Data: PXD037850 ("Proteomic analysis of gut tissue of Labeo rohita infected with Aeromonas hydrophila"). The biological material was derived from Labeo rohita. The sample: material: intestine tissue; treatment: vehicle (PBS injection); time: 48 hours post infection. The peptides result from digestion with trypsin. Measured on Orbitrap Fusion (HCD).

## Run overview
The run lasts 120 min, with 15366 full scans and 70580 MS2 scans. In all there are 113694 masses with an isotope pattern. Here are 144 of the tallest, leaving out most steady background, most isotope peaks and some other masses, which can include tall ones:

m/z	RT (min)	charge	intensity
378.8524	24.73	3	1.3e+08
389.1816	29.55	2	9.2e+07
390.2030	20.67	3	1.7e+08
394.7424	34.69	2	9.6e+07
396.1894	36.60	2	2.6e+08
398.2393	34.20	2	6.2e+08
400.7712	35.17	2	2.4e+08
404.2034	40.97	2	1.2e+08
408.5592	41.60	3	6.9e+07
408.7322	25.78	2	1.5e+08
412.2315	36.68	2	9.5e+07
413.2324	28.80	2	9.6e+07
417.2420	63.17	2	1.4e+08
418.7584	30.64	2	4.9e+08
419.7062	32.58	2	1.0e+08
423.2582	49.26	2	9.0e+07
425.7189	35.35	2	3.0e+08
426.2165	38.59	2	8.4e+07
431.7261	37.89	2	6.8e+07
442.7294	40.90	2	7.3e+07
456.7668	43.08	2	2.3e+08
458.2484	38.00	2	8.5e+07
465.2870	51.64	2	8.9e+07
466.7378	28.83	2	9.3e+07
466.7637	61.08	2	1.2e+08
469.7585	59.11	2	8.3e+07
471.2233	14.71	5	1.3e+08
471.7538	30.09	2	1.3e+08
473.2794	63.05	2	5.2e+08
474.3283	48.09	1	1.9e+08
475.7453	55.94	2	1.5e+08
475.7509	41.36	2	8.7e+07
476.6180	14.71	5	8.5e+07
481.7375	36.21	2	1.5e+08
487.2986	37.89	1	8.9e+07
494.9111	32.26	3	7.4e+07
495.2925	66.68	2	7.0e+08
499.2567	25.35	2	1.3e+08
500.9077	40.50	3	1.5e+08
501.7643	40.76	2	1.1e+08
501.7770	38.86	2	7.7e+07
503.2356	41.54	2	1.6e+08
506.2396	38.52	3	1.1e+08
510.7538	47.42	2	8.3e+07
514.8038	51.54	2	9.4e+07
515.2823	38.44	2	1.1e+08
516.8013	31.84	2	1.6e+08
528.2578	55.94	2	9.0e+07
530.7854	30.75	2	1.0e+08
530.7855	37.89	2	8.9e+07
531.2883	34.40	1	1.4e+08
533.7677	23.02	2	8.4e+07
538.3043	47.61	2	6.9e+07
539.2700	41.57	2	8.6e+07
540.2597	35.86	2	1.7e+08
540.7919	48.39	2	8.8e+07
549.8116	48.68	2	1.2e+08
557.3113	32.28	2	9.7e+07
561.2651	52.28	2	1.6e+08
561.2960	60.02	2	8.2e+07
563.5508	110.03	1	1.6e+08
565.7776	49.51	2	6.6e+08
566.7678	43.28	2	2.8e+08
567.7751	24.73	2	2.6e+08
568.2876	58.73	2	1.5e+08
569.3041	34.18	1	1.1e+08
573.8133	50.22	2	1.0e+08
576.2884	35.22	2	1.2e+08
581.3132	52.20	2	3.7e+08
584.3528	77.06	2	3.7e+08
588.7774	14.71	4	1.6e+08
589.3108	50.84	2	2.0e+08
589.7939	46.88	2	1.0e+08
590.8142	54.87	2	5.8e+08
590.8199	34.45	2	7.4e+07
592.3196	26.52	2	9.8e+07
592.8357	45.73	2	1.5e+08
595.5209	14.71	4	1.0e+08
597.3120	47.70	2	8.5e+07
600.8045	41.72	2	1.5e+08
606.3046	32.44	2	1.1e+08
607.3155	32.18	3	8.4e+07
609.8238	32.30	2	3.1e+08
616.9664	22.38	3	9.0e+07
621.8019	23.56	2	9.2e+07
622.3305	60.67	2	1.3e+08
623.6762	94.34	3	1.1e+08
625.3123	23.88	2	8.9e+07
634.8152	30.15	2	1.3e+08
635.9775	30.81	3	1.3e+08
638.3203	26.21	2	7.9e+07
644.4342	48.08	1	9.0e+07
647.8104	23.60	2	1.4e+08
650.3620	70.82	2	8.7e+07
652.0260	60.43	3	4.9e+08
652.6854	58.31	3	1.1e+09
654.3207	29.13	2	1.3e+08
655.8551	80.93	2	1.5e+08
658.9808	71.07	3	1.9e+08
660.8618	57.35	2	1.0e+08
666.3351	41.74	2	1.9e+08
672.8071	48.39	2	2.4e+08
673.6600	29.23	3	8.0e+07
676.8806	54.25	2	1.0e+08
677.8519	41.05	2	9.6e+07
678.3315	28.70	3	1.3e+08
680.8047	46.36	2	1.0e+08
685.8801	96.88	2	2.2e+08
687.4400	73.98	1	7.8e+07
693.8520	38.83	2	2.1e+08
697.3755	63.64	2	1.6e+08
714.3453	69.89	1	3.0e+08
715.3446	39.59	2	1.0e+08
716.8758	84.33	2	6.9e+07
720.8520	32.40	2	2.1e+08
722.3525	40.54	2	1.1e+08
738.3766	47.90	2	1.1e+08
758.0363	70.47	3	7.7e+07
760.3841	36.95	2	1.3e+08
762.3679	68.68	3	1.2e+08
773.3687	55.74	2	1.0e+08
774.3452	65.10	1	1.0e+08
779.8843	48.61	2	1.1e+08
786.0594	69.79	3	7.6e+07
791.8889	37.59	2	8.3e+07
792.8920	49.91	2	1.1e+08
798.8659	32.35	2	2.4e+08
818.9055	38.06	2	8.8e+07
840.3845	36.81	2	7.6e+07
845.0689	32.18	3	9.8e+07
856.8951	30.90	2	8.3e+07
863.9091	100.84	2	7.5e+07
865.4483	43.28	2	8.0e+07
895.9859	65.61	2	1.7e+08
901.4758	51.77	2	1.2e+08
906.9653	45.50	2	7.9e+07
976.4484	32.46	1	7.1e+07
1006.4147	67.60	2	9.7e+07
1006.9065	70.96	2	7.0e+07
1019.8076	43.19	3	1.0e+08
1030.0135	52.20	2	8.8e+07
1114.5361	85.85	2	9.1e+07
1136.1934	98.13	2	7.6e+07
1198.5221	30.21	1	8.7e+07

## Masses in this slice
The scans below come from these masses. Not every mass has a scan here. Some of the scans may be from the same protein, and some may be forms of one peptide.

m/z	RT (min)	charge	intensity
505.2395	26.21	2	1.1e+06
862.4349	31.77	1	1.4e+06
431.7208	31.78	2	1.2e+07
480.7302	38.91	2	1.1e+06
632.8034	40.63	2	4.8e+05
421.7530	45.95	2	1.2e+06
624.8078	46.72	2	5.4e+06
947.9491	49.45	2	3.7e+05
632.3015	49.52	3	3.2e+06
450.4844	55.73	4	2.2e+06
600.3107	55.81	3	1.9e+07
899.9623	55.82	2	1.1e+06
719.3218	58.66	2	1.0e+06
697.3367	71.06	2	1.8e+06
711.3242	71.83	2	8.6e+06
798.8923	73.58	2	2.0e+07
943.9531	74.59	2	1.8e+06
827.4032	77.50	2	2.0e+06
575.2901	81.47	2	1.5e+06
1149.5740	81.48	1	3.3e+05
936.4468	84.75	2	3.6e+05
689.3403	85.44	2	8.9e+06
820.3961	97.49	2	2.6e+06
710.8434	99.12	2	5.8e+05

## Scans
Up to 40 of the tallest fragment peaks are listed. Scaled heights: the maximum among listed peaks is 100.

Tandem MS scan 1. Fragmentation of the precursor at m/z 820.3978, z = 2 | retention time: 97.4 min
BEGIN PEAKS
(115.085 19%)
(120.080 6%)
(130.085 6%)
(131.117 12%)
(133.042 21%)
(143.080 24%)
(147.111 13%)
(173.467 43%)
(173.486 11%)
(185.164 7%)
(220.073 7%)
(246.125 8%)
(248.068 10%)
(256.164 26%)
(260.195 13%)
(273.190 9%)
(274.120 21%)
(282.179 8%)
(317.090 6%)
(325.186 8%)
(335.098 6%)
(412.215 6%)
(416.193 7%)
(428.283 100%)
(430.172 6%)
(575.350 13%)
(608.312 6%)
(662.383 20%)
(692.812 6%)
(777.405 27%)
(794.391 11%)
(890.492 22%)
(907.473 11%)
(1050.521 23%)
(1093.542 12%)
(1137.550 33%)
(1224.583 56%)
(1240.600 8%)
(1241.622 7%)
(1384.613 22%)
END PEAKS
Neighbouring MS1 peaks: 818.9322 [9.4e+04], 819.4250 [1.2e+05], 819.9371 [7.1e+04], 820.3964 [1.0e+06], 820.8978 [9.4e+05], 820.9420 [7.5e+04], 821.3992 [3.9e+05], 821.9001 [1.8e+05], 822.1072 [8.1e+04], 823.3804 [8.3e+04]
Ion assignments:
  115.085 a1
  120.080 immonium F
  130.085 y1-NH3
  133.042 immonium C(cam)
  143.080 b1
  147.111 y1
  220.073 int(C[+57.0215]S-CO)
  246.125 int(LC[+57.0215]-CO)
  248.068 int(C[+57.0215]S)
  256.164 b2
  260.195 y2
  274.120 int(LC[+57.0215])
  282.179 int(PAL)
  317.090 int(C[+57.0215]SS-H2O)
  335.098 int(C[+57.0215]SS)
  416.193 b3
  428.283 y4
  575.350 y5
  662.383 y6
  692.812 y12^2+
  777.405 y7
  890.492 y8
  1050.521 y9
  1137.550 y10
  1224.583 y11
  1384.613 y12
Proposed peptide: [+43.0058]-VLC[+57.0215]SSC[+57.0215]LDSFPALK
Conf.: fairly confident
Alternative assignments: none close

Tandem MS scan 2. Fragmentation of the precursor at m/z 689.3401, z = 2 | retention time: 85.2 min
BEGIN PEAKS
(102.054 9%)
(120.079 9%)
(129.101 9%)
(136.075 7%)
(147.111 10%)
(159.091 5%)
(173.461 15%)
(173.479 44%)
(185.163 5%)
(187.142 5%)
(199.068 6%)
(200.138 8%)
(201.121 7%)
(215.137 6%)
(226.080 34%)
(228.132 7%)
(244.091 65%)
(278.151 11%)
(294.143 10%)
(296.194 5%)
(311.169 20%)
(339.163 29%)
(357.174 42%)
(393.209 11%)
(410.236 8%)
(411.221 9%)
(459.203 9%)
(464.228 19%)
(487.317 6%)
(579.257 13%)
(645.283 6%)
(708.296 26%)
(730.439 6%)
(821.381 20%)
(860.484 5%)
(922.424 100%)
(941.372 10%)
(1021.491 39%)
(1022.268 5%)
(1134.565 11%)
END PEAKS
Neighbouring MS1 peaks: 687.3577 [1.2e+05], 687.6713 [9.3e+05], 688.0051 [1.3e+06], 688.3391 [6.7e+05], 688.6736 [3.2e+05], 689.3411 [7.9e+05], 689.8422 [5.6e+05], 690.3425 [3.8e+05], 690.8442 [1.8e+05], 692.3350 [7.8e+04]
Ion assignments:
  102.054 a1
  129.101 y1-H2O
  147.111 y1
  159.091 immonium W
  187.142 int(TI-CO)
  200.138 int(NL-CO)
  201.121 int(VT)
  215.137 int(TI)
  226.080 b2-H2O
  228.132 int(NL)
  244.091 b2
  278.151 y2
  339.163 b3-H2O
  357.174 b3
  459.203 int(TIED)
  464.228 y3
  579.257 y4
  708.296 y5
  821.381 y6
  922.424 y7
  1021.491 y8
  1134.565 y9
Proposed peptide: ENLVTIEDWMK
Conf.: confident
Alternative assignments: none close

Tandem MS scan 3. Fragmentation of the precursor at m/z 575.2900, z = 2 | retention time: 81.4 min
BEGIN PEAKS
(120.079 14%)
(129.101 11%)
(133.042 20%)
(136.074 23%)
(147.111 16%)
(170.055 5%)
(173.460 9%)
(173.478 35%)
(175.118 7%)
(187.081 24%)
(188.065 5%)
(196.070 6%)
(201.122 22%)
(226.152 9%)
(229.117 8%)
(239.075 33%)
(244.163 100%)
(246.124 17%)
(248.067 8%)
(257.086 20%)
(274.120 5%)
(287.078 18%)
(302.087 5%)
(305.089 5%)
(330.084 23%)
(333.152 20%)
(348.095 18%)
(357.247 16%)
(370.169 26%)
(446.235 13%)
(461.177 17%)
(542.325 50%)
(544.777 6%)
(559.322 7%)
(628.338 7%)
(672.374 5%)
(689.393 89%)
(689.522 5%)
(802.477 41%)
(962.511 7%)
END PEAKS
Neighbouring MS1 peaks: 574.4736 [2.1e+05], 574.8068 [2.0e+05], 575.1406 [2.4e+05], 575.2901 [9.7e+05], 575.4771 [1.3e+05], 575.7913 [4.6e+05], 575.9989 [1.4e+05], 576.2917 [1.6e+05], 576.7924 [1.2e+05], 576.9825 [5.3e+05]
Ion assignments:
  120.079 immonium F
  129.101 y1-H2O
  133.042 immonium C(cam)
  147.111 y1
  170.055 b2-H2O
  188.065 b2
  226.152 y2-H2O
  244.163 y2
  246.124 int(C[+57.0215]L-CO)
  248.067 int(SC[+57.0215])
  274.120 int(C[+57.0215]L)
  330.084 b3-H2O
  333.152 int(FGQ)
  348.095 b3
  357.247 y3
  446.235 int(LFGQ)
  461.177 b4
  542.325 y5
  689.393 y6
  802.477 y7
  962.511 y8
Proposed peptide: [+43.0058]-GSC[+57.0215]LFGQLPK
Conf.: fairly confident
Alternative assignments: none close

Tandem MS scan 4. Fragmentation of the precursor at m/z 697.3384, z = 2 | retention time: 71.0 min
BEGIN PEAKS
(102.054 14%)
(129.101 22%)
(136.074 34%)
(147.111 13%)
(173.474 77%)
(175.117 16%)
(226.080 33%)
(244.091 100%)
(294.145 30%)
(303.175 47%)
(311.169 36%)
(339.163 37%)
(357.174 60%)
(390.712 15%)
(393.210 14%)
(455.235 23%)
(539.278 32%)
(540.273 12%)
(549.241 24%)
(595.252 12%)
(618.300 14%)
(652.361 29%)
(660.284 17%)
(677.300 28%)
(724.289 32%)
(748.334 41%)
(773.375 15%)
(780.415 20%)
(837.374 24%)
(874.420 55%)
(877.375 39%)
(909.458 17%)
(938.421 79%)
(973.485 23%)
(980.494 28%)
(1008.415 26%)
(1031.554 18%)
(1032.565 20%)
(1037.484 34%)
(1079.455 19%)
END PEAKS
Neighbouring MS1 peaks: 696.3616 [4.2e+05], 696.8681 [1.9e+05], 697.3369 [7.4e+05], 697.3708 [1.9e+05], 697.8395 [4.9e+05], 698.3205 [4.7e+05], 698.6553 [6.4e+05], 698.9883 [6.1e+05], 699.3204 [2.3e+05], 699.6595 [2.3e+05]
Relative to scan 2, this peptide measures about 16.00 Da heavier. Recurring here: that scan's b2, b3 and y1. Moved by the same mass: that scan's y2 to 294.145, y4 to 595.252, y5 to 724.289, y6 to 837.374, y7 to 938.421.
Ion assignments:
  102.054 a1
  129.101 y1-H2O
  147.111 y1
  226.080 b2-H2O
  244.091 b2
  294.145 y2
  339.163 b3-H2O
  357.174 b3
  539.278 b5-H2O
  595.252 y4
  652.361 b6-H2O
  724.289 y5
  773.375 y6-CH4SO
  837.374 y6
  874.420 y7-CH4SO
  938.421 y7
  973.485 y8-CH4SO
  1037.484 y8
Proposed peptide: ENLVTIEDWM[+15.9949]K
Conf.: confident
Alternative assignments: none close

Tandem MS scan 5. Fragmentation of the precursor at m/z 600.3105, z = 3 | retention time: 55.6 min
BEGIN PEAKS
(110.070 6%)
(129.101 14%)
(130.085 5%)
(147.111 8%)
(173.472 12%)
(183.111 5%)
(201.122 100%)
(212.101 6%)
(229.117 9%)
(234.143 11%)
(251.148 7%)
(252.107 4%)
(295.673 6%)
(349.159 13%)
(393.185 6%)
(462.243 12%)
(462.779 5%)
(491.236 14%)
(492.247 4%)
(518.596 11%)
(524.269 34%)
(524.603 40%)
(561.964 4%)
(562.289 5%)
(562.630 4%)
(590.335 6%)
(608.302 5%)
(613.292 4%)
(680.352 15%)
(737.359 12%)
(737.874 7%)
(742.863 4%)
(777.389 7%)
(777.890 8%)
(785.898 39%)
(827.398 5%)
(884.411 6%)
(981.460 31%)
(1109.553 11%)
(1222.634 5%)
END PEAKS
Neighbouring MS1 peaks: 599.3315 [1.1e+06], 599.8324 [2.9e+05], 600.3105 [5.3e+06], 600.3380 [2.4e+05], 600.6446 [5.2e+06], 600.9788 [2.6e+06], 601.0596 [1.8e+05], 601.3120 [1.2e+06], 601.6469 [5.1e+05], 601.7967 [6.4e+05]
Ion assignments:
  110.070 immonium H
  129.101 y1-H2O
  130.085 y1-NH3
  147.111 y1
  201.122 a2
  212.101 int(PN)
  229.117 b2
  234.143 y2
  251.148 int(HL)
  252.107 int(NH)
  349.159 int(PNH)
  462.243 int(LPNH)
  491.236 y8^2+
  524.269 y13^3+
  524.603 y13^3+ M+1
  561.964 y14^3+
  590.335 int(PNHLK)
  608.302 y5
  680.352 y11^2+
  777.389 y13-NH3^2+
  777.890 y13-NH3^2+ M+1
  785.898 y13^2+
  884.411 y7
  981.460 y8
  1109.553 y9
  1222.634 y10
Proposed peptide: DLPNHLKPFEC[+57.0215]TLSK
Conf.: confident
Alternative assignments: none close

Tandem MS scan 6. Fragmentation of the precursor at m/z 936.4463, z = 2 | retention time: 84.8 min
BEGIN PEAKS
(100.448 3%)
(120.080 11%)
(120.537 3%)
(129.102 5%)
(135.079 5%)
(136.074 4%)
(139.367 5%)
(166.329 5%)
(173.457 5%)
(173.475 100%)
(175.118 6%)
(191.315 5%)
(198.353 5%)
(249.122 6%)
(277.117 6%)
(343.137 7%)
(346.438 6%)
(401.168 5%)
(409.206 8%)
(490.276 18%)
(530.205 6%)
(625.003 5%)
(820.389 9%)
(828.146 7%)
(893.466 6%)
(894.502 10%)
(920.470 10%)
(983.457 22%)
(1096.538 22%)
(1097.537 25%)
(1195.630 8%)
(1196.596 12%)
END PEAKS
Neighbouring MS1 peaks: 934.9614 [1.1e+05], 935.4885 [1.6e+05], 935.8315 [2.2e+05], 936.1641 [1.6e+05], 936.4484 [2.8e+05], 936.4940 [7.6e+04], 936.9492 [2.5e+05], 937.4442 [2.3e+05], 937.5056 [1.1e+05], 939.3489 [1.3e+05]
Ion assignments:
  120.080 immonium F
  136.074 immonium Y
  175.118 y1
  249.122 a2
  277.117 b2
  490.276 y4
  820.389 y7
  983.457 y8
  1096.538 y9
  1097.537 y9 M+1
Proposed peptide: FEDGDLVLYQSN[+0.9840]AMLR
Conf.: fairly confident
Alternative assignments: none close

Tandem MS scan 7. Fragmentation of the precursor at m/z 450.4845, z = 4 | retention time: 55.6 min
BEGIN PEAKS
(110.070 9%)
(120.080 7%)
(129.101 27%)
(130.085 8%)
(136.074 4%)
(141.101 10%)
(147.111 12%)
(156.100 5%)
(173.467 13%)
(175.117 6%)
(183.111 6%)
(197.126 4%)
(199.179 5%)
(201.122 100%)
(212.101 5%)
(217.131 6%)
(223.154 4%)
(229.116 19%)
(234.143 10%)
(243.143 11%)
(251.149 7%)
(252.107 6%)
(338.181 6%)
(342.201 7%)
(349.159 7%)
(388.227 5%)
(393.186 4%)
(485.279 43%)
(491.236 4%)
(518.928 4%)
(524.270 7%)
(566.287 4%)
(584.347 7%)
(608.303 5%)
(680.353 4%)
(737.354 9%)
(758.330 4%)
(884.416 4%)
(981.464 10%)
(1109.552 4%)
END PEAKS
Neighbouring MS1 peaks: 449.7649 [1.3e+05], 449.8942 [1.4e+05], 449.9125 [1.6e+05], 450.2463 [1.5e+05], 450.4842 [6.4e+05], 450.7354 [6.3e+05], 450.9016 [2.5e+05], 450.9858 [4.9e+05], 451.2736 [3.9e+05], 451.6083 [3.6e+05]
Same neutral mass as scan 5, at another charge and at about the same time. Shared peaks include scan 5's y2, y5, y7, y8, y8^2+, y9, y11^2+ and y13^3+.
Ion assignments:
  110.070 immonium H
  120.080 immonium F
  129.101 y1-H2O
  130.085 y1-NH3
  147.111 y1
  201.122 a2
  212.101 int(PN)
  223.154 int(HL-CO)
  229.116 b2
  234.143 y2
  251.149 int(HL)
  252.107 int(NH)
  349.159 int(PNH)
  491.236 y8^2+
  524.270 y13^3+
  608.303 y5
  680.353 y11^2+
  884.416 y7
  981.464 y8
  1109.552 y9
Proposed peptide: DLPNHLKPFEC[+57.0215]TLSK
Conf.: confident
Alternative assignments: none close
Probable second peptide in the scan: DLLLANKVPAAAR (3+, m/z 451.27): y1 175.117, b3 342.201, y4 388.227, y5 485.279, y6 584.347

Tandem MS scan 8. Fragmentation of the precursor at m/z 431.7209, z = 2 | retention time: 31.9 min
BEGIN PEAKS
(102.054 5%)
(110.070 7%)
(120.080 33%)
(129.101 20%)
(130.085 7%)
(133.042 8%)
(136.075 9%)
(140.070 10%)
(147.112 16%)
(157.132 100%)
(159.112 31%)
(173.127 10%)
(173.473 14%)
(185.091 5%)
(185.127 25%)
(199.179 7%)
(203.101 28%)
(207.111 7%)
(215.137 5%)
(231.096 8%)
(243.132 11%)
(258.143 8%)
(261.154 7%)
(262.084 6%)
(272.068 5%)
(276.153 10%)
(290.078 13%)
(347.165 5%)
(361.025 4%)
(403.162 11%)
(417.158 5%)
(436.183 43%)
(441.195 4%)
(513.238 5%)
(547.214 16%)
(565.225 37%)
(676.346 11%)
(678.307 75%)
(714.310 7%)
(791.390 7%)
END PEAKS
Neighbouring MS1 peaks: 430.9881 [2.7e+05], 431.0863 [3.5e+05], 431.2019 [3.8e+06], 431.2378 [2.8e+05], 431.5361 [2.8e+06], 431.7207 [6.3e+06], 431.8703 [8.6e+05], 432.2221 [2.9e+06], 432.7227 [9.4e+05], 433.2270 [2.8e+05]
Ion assignments:
  102.054 immonium E
  129.101 y1-H2O
  130.085 y1-NH3
  133.042 immonium C(cam)
  147.112 y1
  157.132 a2
  185.127 b2
  215.137 int(LE-CO)
  243.132 int(LE)
  258.143 y2-H2O
  262.084 int(EC[+57.0215]-CO)
  272.068 int(EC[+57.0215]-H2O)
  276.153 y2
  290.078 int(EC[+57.0215])
  403.162 int(LEC[+57.0215])
  436.183 y3
  547.214 y4-H2O
  565.225 y4
  678.307 y5
  791.390 y6
Proposed peptide: ALLEC[+57.0215]EK
Conf.: confident
Alternative assignments: none close

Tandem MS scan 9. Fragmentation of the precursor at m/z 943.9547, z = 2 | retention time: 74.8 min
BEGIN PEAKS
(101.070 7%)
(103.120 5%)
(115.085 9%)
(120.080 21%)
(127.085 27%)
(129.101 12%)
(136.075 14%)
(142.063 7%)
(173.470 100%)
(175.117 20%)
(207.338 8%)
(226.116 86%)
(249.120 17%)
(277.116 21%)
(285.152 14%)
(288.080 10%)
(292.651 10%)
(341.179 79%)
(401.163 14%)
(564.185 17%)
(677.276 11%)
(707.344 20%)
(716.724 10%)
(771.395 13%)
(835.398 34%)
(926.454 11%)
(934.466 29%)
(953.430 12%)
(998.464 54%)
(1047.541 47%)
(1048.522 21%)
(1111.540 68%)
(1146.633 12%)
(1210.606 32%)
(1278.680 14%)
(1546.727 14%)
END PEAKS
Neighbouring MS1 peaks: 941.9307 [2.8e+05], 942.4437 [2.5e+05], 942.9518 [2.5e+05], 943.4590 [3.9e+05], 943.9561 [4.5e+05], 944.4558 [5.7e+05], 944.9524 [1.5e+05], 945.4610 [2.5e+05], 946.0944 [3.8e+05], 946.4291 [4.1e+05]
Compared with scan 6, the neutral mass is about 15.02 Da heavier. Recurring here: that scan's b2 and y1. Shifted by that mass: that scan's y7 to 835.398, y8 to 998.464, y9 to 1111.540.
Ion assignments:
  101.070 immonium Q
  120.080 immonium F
  136.075 immonium Y
  175.117 y1
  249.120 a2
  277.116 b2
  288.080 int(DGD)
  401.163 int(DGDL)
  564.185 b5
  677.276 b6
  707.344 y6
  835.398 y7
  934.466 y8-CH4SO
  998.464 y8
  1047.541 y9-CH4SO
  1111.540 y9
  1210.606 y10
Proposed peptide: FEDGDLVLYQSNAM[+15.9949]LR
Conf.: confident
Alternative assignments: none close

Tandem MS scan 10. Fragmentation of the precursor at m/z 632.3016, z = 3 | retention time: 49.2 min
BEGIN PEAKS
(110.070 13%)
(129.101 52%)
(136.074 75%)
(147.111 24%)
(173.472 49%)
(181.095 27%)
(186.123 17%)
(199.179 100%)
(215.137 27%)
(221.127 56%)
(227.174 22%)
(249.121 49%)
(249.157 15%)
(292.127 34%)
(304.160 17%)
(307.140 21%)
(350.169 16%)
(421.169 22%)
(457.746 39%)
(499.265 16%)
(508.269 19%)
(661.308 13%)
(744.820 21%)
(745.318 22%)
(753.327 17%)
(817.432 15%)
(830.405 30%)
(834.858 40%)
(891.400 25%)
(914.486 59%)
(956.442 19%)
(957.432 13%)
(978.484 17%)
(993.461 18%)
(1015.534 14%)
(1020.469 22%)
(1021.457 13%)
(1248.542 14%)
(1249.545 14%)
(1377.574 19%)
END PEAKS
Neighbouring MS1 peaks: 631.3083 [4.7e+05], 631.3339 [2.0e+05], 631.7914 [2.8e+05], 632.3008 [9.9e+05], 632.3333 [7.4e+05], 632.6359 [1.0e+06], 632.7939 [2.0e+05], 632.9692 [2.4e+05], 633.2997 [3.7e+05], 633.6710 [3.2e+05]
Ion assignments:
  129.101 y1-H2O
  136.074 immonium Y
  147.111 y1
  199.179 a2
  227.174 b2
  307.140 y2
  421.169 int(YQE)
  744.820 y12-NH3^2+
  745.318 y12-NH3^2+ M+1
  753.327 y12^2+
  834.858 y13^2+
  891.400 y14^2+
  956.442 y8
  1248.542 y10
  1249.545 y10 M+1
  1377.574 y11
Proposed peptide: LIYQEYETGKEAYC[+57.0215]K
Conf.: confident
Alternative assignments: none close

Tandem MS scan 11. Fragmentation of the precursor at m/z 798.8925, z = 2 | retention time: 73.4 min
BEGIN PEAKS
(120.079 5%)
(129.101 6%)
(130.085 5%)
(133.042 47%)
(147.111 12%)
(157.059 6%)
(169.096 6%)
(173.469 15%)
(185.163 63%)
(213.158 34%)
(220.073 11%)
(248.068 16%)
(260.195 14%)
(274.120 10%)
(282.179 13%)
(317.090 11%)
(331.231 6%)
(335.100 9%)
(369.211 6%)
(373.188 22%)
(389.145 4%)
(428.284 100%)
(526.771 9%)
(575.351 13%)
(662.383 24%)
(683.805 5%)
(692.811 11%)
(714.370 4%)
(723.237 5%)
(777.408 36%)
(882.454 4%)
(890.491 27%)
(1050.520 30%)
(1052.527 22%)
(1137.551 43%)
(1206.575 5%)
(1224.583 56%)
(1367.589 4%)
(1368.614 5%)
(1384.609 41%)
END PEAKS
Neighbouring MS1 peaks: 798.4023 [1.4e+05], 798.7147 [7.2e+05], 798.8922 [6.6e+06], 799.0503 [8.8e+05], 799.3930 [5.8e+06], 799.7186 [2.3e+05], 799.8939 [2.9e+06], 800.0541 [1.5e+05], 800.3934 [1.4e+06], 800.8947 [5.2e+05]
Compared with scan 1, the neutral mass is about 43.01 Da lighter. The peaks in common include scan 1's y6, y7, y8, y9, y10, y11, y12 and y12^2+. Shifted by that mass: that scan's b2 to 213.158, b3 to 373.188.
Ion assignments:
  120.079 immonium F
  129.101 y1-H2O
  130.085 y1-NH3
  133.042 immonium C(cam)
  147.111 y1
  169.096 int(PA)
  185.163 a2
  213.158 b2
  220.073 int(C[+57.0215]S-CO)
  248.068 int(C[+57.0215]S)
  260.195 y2
  274.120 int(LC[+57.0215])
  282.179 int(PAL)
  317.090 int(C[+57.0215]SS-H2O)
  331.231 y3
  335.100 int(C[+57.0215]SS)
  373.188 b3
  389.145 int(C[+57.0215]LD)
  428.284 y4
  575.351 y5
  662.383 y6
  683.805 y12-H2O^2+
  692.811 y12^2+
  777.408 y7
  890.491 y8
  1050.520 y9
  1137.551 y10
  1206.575 y11-H2O
  1224.583 y11
  1367.589 y12-NH3
  1384.609 y12
Proposed peptide: VLC[+57.0215]SSC[+57.0215]LDSFPALK
Conf.: confident
Alternative assignments: none close

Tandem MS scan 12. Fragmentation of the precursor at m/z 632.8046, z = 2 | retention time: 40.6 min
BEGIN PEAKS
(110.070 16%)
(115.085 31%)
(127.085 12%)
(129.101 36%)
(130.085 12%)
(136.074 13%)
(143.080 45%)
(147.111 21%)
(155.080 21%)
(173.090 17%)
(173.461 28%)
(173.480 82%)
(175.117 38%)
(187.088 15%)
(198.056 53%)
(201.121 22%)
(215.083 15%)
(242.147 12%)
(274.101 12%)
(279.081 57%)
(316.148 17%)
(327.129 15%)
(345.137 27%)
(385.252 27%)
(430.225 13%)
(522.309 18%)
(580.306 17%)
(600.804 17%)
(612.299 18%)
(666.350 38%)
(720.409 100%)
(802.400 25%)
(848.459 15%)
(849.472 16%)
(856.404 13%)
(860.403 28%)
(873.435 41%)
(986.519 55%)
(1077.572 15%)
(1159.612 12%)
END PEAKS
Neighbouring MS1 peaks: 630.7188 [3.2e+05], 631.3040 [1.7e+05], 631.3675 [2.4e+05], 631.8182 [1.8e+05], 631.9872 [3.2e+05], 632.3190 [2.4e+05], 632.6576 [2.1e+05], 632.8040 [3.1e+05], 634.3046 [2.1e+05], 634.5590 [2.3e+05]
Ion assignments:
  129.101 y1-H2O
  130.085 y1-NH3
  147.111 y1
  215.083 b2-CH4SO
  279.081 b2
  600.804 parent-CH4SO^2+
  802.400 y7
  856.404 y8-NH3
  873.435 y8
  986.519 y9
Proposed peptide: MM[+15.9949]LADNGQQLK
Conf.: tentative
Alternative assignments: M[+15.9949]MLADNGQQLK (tentative)
Localization is not certain.

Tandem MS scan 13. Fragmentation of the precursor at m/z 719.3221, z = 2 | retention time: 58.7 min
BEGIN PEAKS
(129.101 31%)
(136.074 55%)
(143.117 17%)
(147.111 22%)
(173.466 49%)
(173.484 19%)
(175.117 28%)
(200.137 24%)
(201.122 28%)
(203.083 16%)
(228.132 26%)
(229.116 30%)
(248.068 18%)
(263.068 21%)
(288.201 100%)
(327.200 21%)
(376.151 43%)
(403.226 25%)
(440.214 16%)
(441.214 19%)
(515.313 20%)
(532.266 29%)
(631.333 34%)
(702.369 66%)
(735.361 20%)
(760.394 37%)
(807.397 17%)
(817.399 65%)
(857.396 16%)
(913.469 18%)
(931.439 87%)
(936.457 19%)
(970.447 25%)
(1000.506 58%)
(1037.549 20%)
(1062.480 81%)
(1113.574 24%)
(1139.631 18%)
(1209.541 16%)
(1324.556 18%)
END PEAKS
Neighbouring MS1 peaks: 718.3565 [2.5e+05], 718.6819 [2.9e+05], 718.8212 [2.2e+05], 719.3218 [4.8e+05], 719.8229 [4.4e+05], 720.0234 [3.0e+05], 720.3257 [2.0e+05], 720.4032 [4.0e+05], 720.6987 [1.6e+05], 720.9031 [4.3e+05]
Ion assignments:
  175.117 y1
  201.122 a2
  229.116 b2
  263.068 int(DM[+15.9949])
  288.201 y2
  376.151 b3
  403.226 y3
  532.266 y4
  631.333 y5
  702.369 y6
  817.399 y7
  931.439 y8
  1062.480 y9
  1324.556 y11
Proposed peptide: IDM[+15.9949]MNDAVEDLR
Conf.: confident
Alternative assignments: none close

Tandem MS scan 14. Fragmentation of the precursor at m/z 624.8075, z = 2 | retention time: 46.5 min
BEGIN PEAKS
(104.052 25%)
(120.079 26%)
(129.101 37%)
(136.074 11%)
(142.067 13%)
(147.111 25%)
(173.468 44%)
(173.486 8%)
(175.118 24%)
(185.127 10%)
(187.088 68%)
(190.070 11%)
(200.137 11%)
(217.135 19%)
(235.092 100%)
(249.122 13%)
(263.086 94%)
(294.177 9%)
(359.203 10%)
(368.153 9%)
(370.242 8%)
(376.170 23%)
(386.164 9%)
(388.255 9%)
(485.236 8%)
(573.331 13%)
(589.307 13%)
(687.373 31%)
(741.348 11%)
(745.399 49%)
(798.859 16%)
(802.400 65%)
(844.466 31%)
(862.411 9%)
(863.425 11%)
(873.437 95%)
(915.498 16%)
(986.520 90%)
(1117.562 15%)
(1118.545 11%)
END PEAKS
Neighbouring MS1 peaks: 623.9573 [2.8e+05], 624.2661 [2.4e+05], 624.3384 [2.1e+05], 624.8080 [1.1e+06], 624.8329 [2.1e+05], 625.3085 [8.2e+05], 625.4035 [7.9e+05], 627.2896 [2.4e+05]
Ion assignments:
  104.052 immonium M
  129.101 y1-H2O
  147.111 y1
  185.127 int(LA)
  235.092 a2
  263.086 b2
  370.242 y3-H2O
  376.170 b3
  388.255 y3
  573.331 y5
  687.373 y6
  802.400 y7
  873.437 y8
  986.520 y9
  1117.562 y10
Proposed peptide: MMLADNGQQLK
Conf.: confident
Alternative assignments: none close

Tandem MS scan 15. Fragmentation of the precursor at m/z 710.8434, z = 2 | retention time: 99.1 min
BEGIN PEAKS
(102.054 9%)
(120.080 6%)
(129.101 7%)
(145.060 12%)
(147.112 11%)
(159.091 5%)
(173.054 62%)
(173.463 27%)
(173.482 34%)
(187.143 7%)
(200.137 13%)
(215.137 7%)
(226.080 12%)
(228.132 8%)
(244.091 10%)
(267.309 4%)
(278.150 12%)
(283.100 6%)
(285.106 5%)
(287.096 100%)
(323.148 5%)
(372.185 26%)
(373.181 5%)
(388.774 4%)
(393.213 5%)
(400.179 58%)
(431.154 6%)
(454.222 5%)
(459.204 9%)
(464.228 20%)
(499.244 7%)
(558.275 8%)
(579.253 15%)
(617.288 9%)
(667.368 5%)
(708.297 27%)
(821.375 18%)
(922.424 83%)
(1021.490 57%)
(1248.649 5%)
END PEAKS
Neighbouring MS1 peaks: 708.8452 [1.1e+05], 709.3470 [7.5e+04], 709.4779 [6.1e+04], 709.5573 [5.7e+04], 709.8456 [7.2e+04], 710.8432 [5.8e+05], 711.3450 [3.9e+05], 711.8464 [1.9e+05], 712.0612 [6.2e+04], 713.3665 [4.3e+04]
Relative to scan 2, the neutral mass is about 43.01 Da heavier. Shared peaks include that scan's y1, y2, y3, y4, y5, y6, y7 and y8. Shifted by that mass: scan 2's b2 to 287.096, b3 to 400.179.
Ion assignments:
  102.054 immonium E
  129.101 y1-H2O
  145.060 a1
  147.112 y1
  159.091 immonium W
  173.054 b1
  187.143 int(TI-CO)
  200.137 int(NL-CO)
  215.137 int(TI)
  228.132 int(NL)
  278.150 y2
  287.096 b2
  372.185 a3
  400.179 b3
  431.154 int(EDW)
  459.204 int(TIED)
  464.228 y3
  499.244 b4
  579.253 y4
  708.297 y5
  821.375 y6
  922.424 y7
  1021.490 y8
Proposed peptide: [+43.0058]-ENLVTIEDWMK
Conf.: fairly confident
Alternative assignments: none close

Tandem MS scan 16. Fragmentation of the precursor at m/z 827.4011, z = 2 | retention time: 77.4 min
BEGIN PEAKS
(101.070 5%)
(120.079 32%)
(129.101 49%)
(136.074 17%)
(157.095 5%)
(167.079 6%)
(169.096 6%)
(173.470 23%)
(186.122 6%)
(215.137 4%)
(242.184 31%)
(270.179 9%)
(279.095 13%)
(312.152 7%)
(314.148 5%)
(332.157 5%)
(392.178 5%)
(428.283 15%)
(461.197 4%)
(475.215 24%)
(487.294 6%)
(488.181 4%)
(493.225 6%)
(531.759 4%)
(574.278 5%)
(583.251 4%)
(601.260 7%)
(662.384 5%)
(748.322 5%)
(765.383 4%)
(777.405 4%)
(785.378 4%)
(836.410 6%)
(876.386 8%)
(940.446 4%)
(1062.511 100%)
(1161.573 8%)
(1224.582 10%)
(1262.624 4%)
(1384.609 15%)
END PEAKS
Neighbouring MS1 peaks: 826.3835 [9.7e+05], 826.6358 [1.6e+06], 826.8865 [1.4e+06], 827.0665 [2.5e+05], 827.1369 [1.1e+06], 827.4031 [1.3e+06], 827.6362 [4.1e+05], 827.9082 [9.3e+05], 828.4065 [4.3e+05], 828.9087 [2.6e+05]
Ion assignments:
  120.079 immonium F
  129.101 a1
  157.095 b1
  242.184 a2
  270.179 b2
  314.148 int(SFP-H2O)
  332.157 int(SFP)
  428.283 y4
  662.384 y6
  777.405 y7
  1224.582 y11
  1384.609 y12
Proposed peptide: [+57.0215]-VLC[+57.0215]SSC[+57.0215]LDSFPALK
Conf.: tentative
Alternative assignments: none close

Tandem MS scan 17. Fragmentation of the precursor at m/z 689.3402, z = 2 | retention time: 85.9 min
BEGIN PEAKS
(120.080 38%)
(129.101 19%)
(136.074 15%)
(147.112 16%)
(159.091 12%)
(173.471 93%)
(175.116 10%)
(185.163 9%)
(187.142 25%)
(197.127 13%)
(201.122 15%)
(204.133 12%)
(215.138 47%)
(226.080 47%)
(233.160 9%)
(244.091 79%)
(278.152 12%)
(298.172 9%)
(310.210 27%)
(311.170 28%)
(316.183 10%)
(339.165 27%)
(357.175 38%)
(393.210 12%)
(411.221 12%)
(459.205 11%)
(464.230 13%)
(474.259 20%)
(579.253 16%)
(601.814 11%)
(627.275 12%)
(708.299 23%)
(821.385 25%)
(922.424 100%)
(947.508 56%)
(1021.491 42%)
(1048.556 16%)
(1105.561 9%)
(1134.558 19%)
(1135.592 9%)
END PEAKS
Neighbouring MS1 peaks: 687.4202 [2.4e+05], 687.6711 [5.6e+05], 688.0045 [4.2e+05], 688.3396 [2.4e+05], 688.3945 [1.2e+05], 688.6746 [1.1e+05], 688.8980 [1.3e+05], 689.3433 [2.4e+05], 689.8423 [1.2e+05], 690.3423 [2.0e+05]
Same precursor as scan 2. Recurring here: that scan's y2, y3, y4, y5, y6, y7, y8 and y9.
Ion assignments:
  129.101 y1-H2O
  147.112 y1
  159.091 immonium W
  187.142 int(TI-CO)
  197.127 int(TI-H2O)
  201.122 int(VT)
  215.138 int(TI)
  226.080 b2-H2O
  244.091 b2
  278.152 y2
  339.165 b3-H2O
  357.175 b3
  459.205 int(TIED)
  464.230 y3
  579.253 y4
  708.299 y5
  821.385 y6
  922.424 y7
  1021.491 y8
  1134.558 y9
Proposed peptide: ENLVTIEDWMK
Conf.: confident
Alternative assignments: none close

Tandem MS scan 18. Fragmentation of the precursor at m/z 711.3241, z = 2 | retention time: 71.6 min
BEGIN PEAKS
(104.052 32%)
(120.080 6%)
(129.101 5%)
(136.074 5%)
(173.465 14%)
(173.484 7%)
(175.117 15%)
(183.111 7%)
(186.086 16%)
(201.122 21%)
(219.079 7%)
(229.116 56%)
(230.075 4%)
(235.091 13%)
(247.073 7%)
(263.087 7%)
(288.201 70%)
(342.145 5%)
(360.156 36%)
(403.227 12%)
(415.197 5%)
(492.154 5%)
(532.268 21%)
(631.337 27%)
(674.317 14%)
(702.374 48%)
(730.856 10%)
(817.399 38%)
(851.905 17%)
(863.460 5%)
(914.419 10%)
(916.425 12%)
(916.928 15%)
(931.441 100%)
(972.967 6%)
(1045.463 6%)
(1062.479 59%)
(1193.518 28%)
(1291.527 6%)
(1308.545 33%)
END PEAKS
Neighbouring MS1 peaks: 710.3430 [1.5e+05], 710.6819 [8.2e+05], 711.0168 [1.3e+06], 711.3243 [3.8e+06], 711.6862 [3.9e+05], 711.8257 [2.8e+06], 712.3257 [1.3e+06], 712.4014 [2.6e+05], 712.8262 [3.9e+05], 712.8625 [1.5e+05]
Compared with scan 13, this peptide measures about 16.00 Da lighter. Shared peaks include scan 13's y2, y3, y4, y5, y6, y7, y8 and y9. Shifted by that mass: that scan's b3 to 360.156, y11 to 1308.545.
Ion assignments:
  104.052 immonium M
  175.117 y1
  201.122 a2
  219.079 int(DM-CO)
  229.116 b2
  230.075 int(ND)
  235.091 int(MM-CO)
  247.073 int(DM)
  263.087 int(MM)
  288.201 y2
  342.145 b3-H2O
  360.156 b3
  403.227 y3
  492.154 int(DMMN)
  532.268 y4
  631.337 y5
  702.374 y6
  817.399 y7
  914.419 y8-NH3
  931.441 y8
  1045.463 y9-NH3
  1062.479 y9
  1193.518 y10
  1291.527 y11-NH3
  1308.545 y11
Proposed peptide: IDMMNDAVEDLR
Conf.: confident
Alternative assignments: none close

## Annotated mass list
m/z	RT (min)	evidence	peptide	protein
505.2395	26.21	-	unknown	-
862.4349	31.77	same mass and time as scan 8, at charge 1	ALLEC[+57.0215]EK	Glutathione S-transferase (A0A498NEU1)
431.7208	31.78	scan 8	ALLEC[+57.0215]EK	Glutathione S-transferase (A0A498NEU1)
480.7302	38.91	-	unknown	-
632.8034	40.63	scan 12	MM[+15.9949]LADNGQQLK (site uncertain)	Glutathione S-transferase (A0A498NEU1)
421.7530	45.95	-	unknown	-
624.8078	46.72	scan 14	MMLADNGQQLK	Glutathione S-transferase (A0A498NEU1)
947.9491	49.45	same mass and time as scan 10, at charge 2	LIYQEYETGKEAYC[+57.0215]K	Glutathione S-transferase (A0A498NEU1)
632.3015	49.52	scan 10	LIYQEYETGKEAYC[+57.0215]K	Glutathione S-transferase (A0A498NEU1)
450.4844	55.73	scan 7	DLPNHLKPFEC[+57.0215]TLSK	Glutathione S-transferase (A0A498NEU1)
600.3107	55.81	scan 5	DLPNHLKPFEC[+57.0215]TLSK	Glutathione S-transferase (A0A498NEU1)
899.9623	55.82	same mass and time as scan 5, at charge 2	DLPNHLKPFEC[+57.0215]TLSK	Glutathione S-transferase (A0A498NEU1)
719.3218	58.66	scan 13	IDM[+15.9949]MNDAVEDLR	Glutathione S-transferase (A0A498NEU1)
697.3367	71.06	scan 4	ENLVTIEDWM[+15.9949]K	Glutathione S-transferase (A0A498NEU1)
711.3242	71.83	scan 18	IDMMNDAVEDLR	Glutathione S-transferase (A0A498NEU1)
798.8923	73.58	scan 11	VLC[+57.0215]SSC[+57.0215]LDSFPALK	Glutathione S-transferase (A0A498NEU1)
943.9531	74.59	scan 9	FEDGDLVLYQSNAM[+15.9949]LR	Glutathione S-transferase (A0A498NEU1)
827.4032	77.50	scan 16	[+57.0215]-VLC[+57.0215]SSC[+57.0215]LDSFPALK (only a guess)	Glutathione S-transferase (A0A498NEU1), if the peptide is right
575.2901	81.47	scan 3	[+43.0058]-GSC[+57.0215]LFGQLPK	Glutathione S-transferase (A0A498NEU1)
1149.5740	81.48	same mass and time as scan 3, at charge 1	[+43.0058]-GSC[+57.0215]LFGQLPK	Glutathione S-transferase (A0A498NEU1)
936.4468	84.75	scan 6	FEDGDLVLYQSN[+0.9840]AMLR	Glutathione S-transferase (A0A498NEU1)
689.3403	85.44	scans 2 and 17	ENLVTIEDWMK	Glutathione S-transferase (A0A498NEU1)
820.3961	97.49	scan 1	[+43.0058]-VLC[+57.0215]SSC[+57.0215]LDSFPALK	Glutathione S-transferase (A0A498NEU1)
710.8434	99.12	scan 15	[+43.0058]-ENLVTIEDWMK	Glutathione S-transferase (A0A498NEU1)

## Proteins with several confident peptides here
- Scans 1, 2, 3, 4, 5, 6, 7, 8, 9, 10, 11, 12, 13, 14, 15, 17 and 18: 9 peptides of Glutathione S-transferase (ROHU_018954, A0A498NEU1). These scans cover residues 28-49, 54-79, 98-109, 115-144, 171-184 and 198-204 of its 216 residues. Scan 16 may belong here too.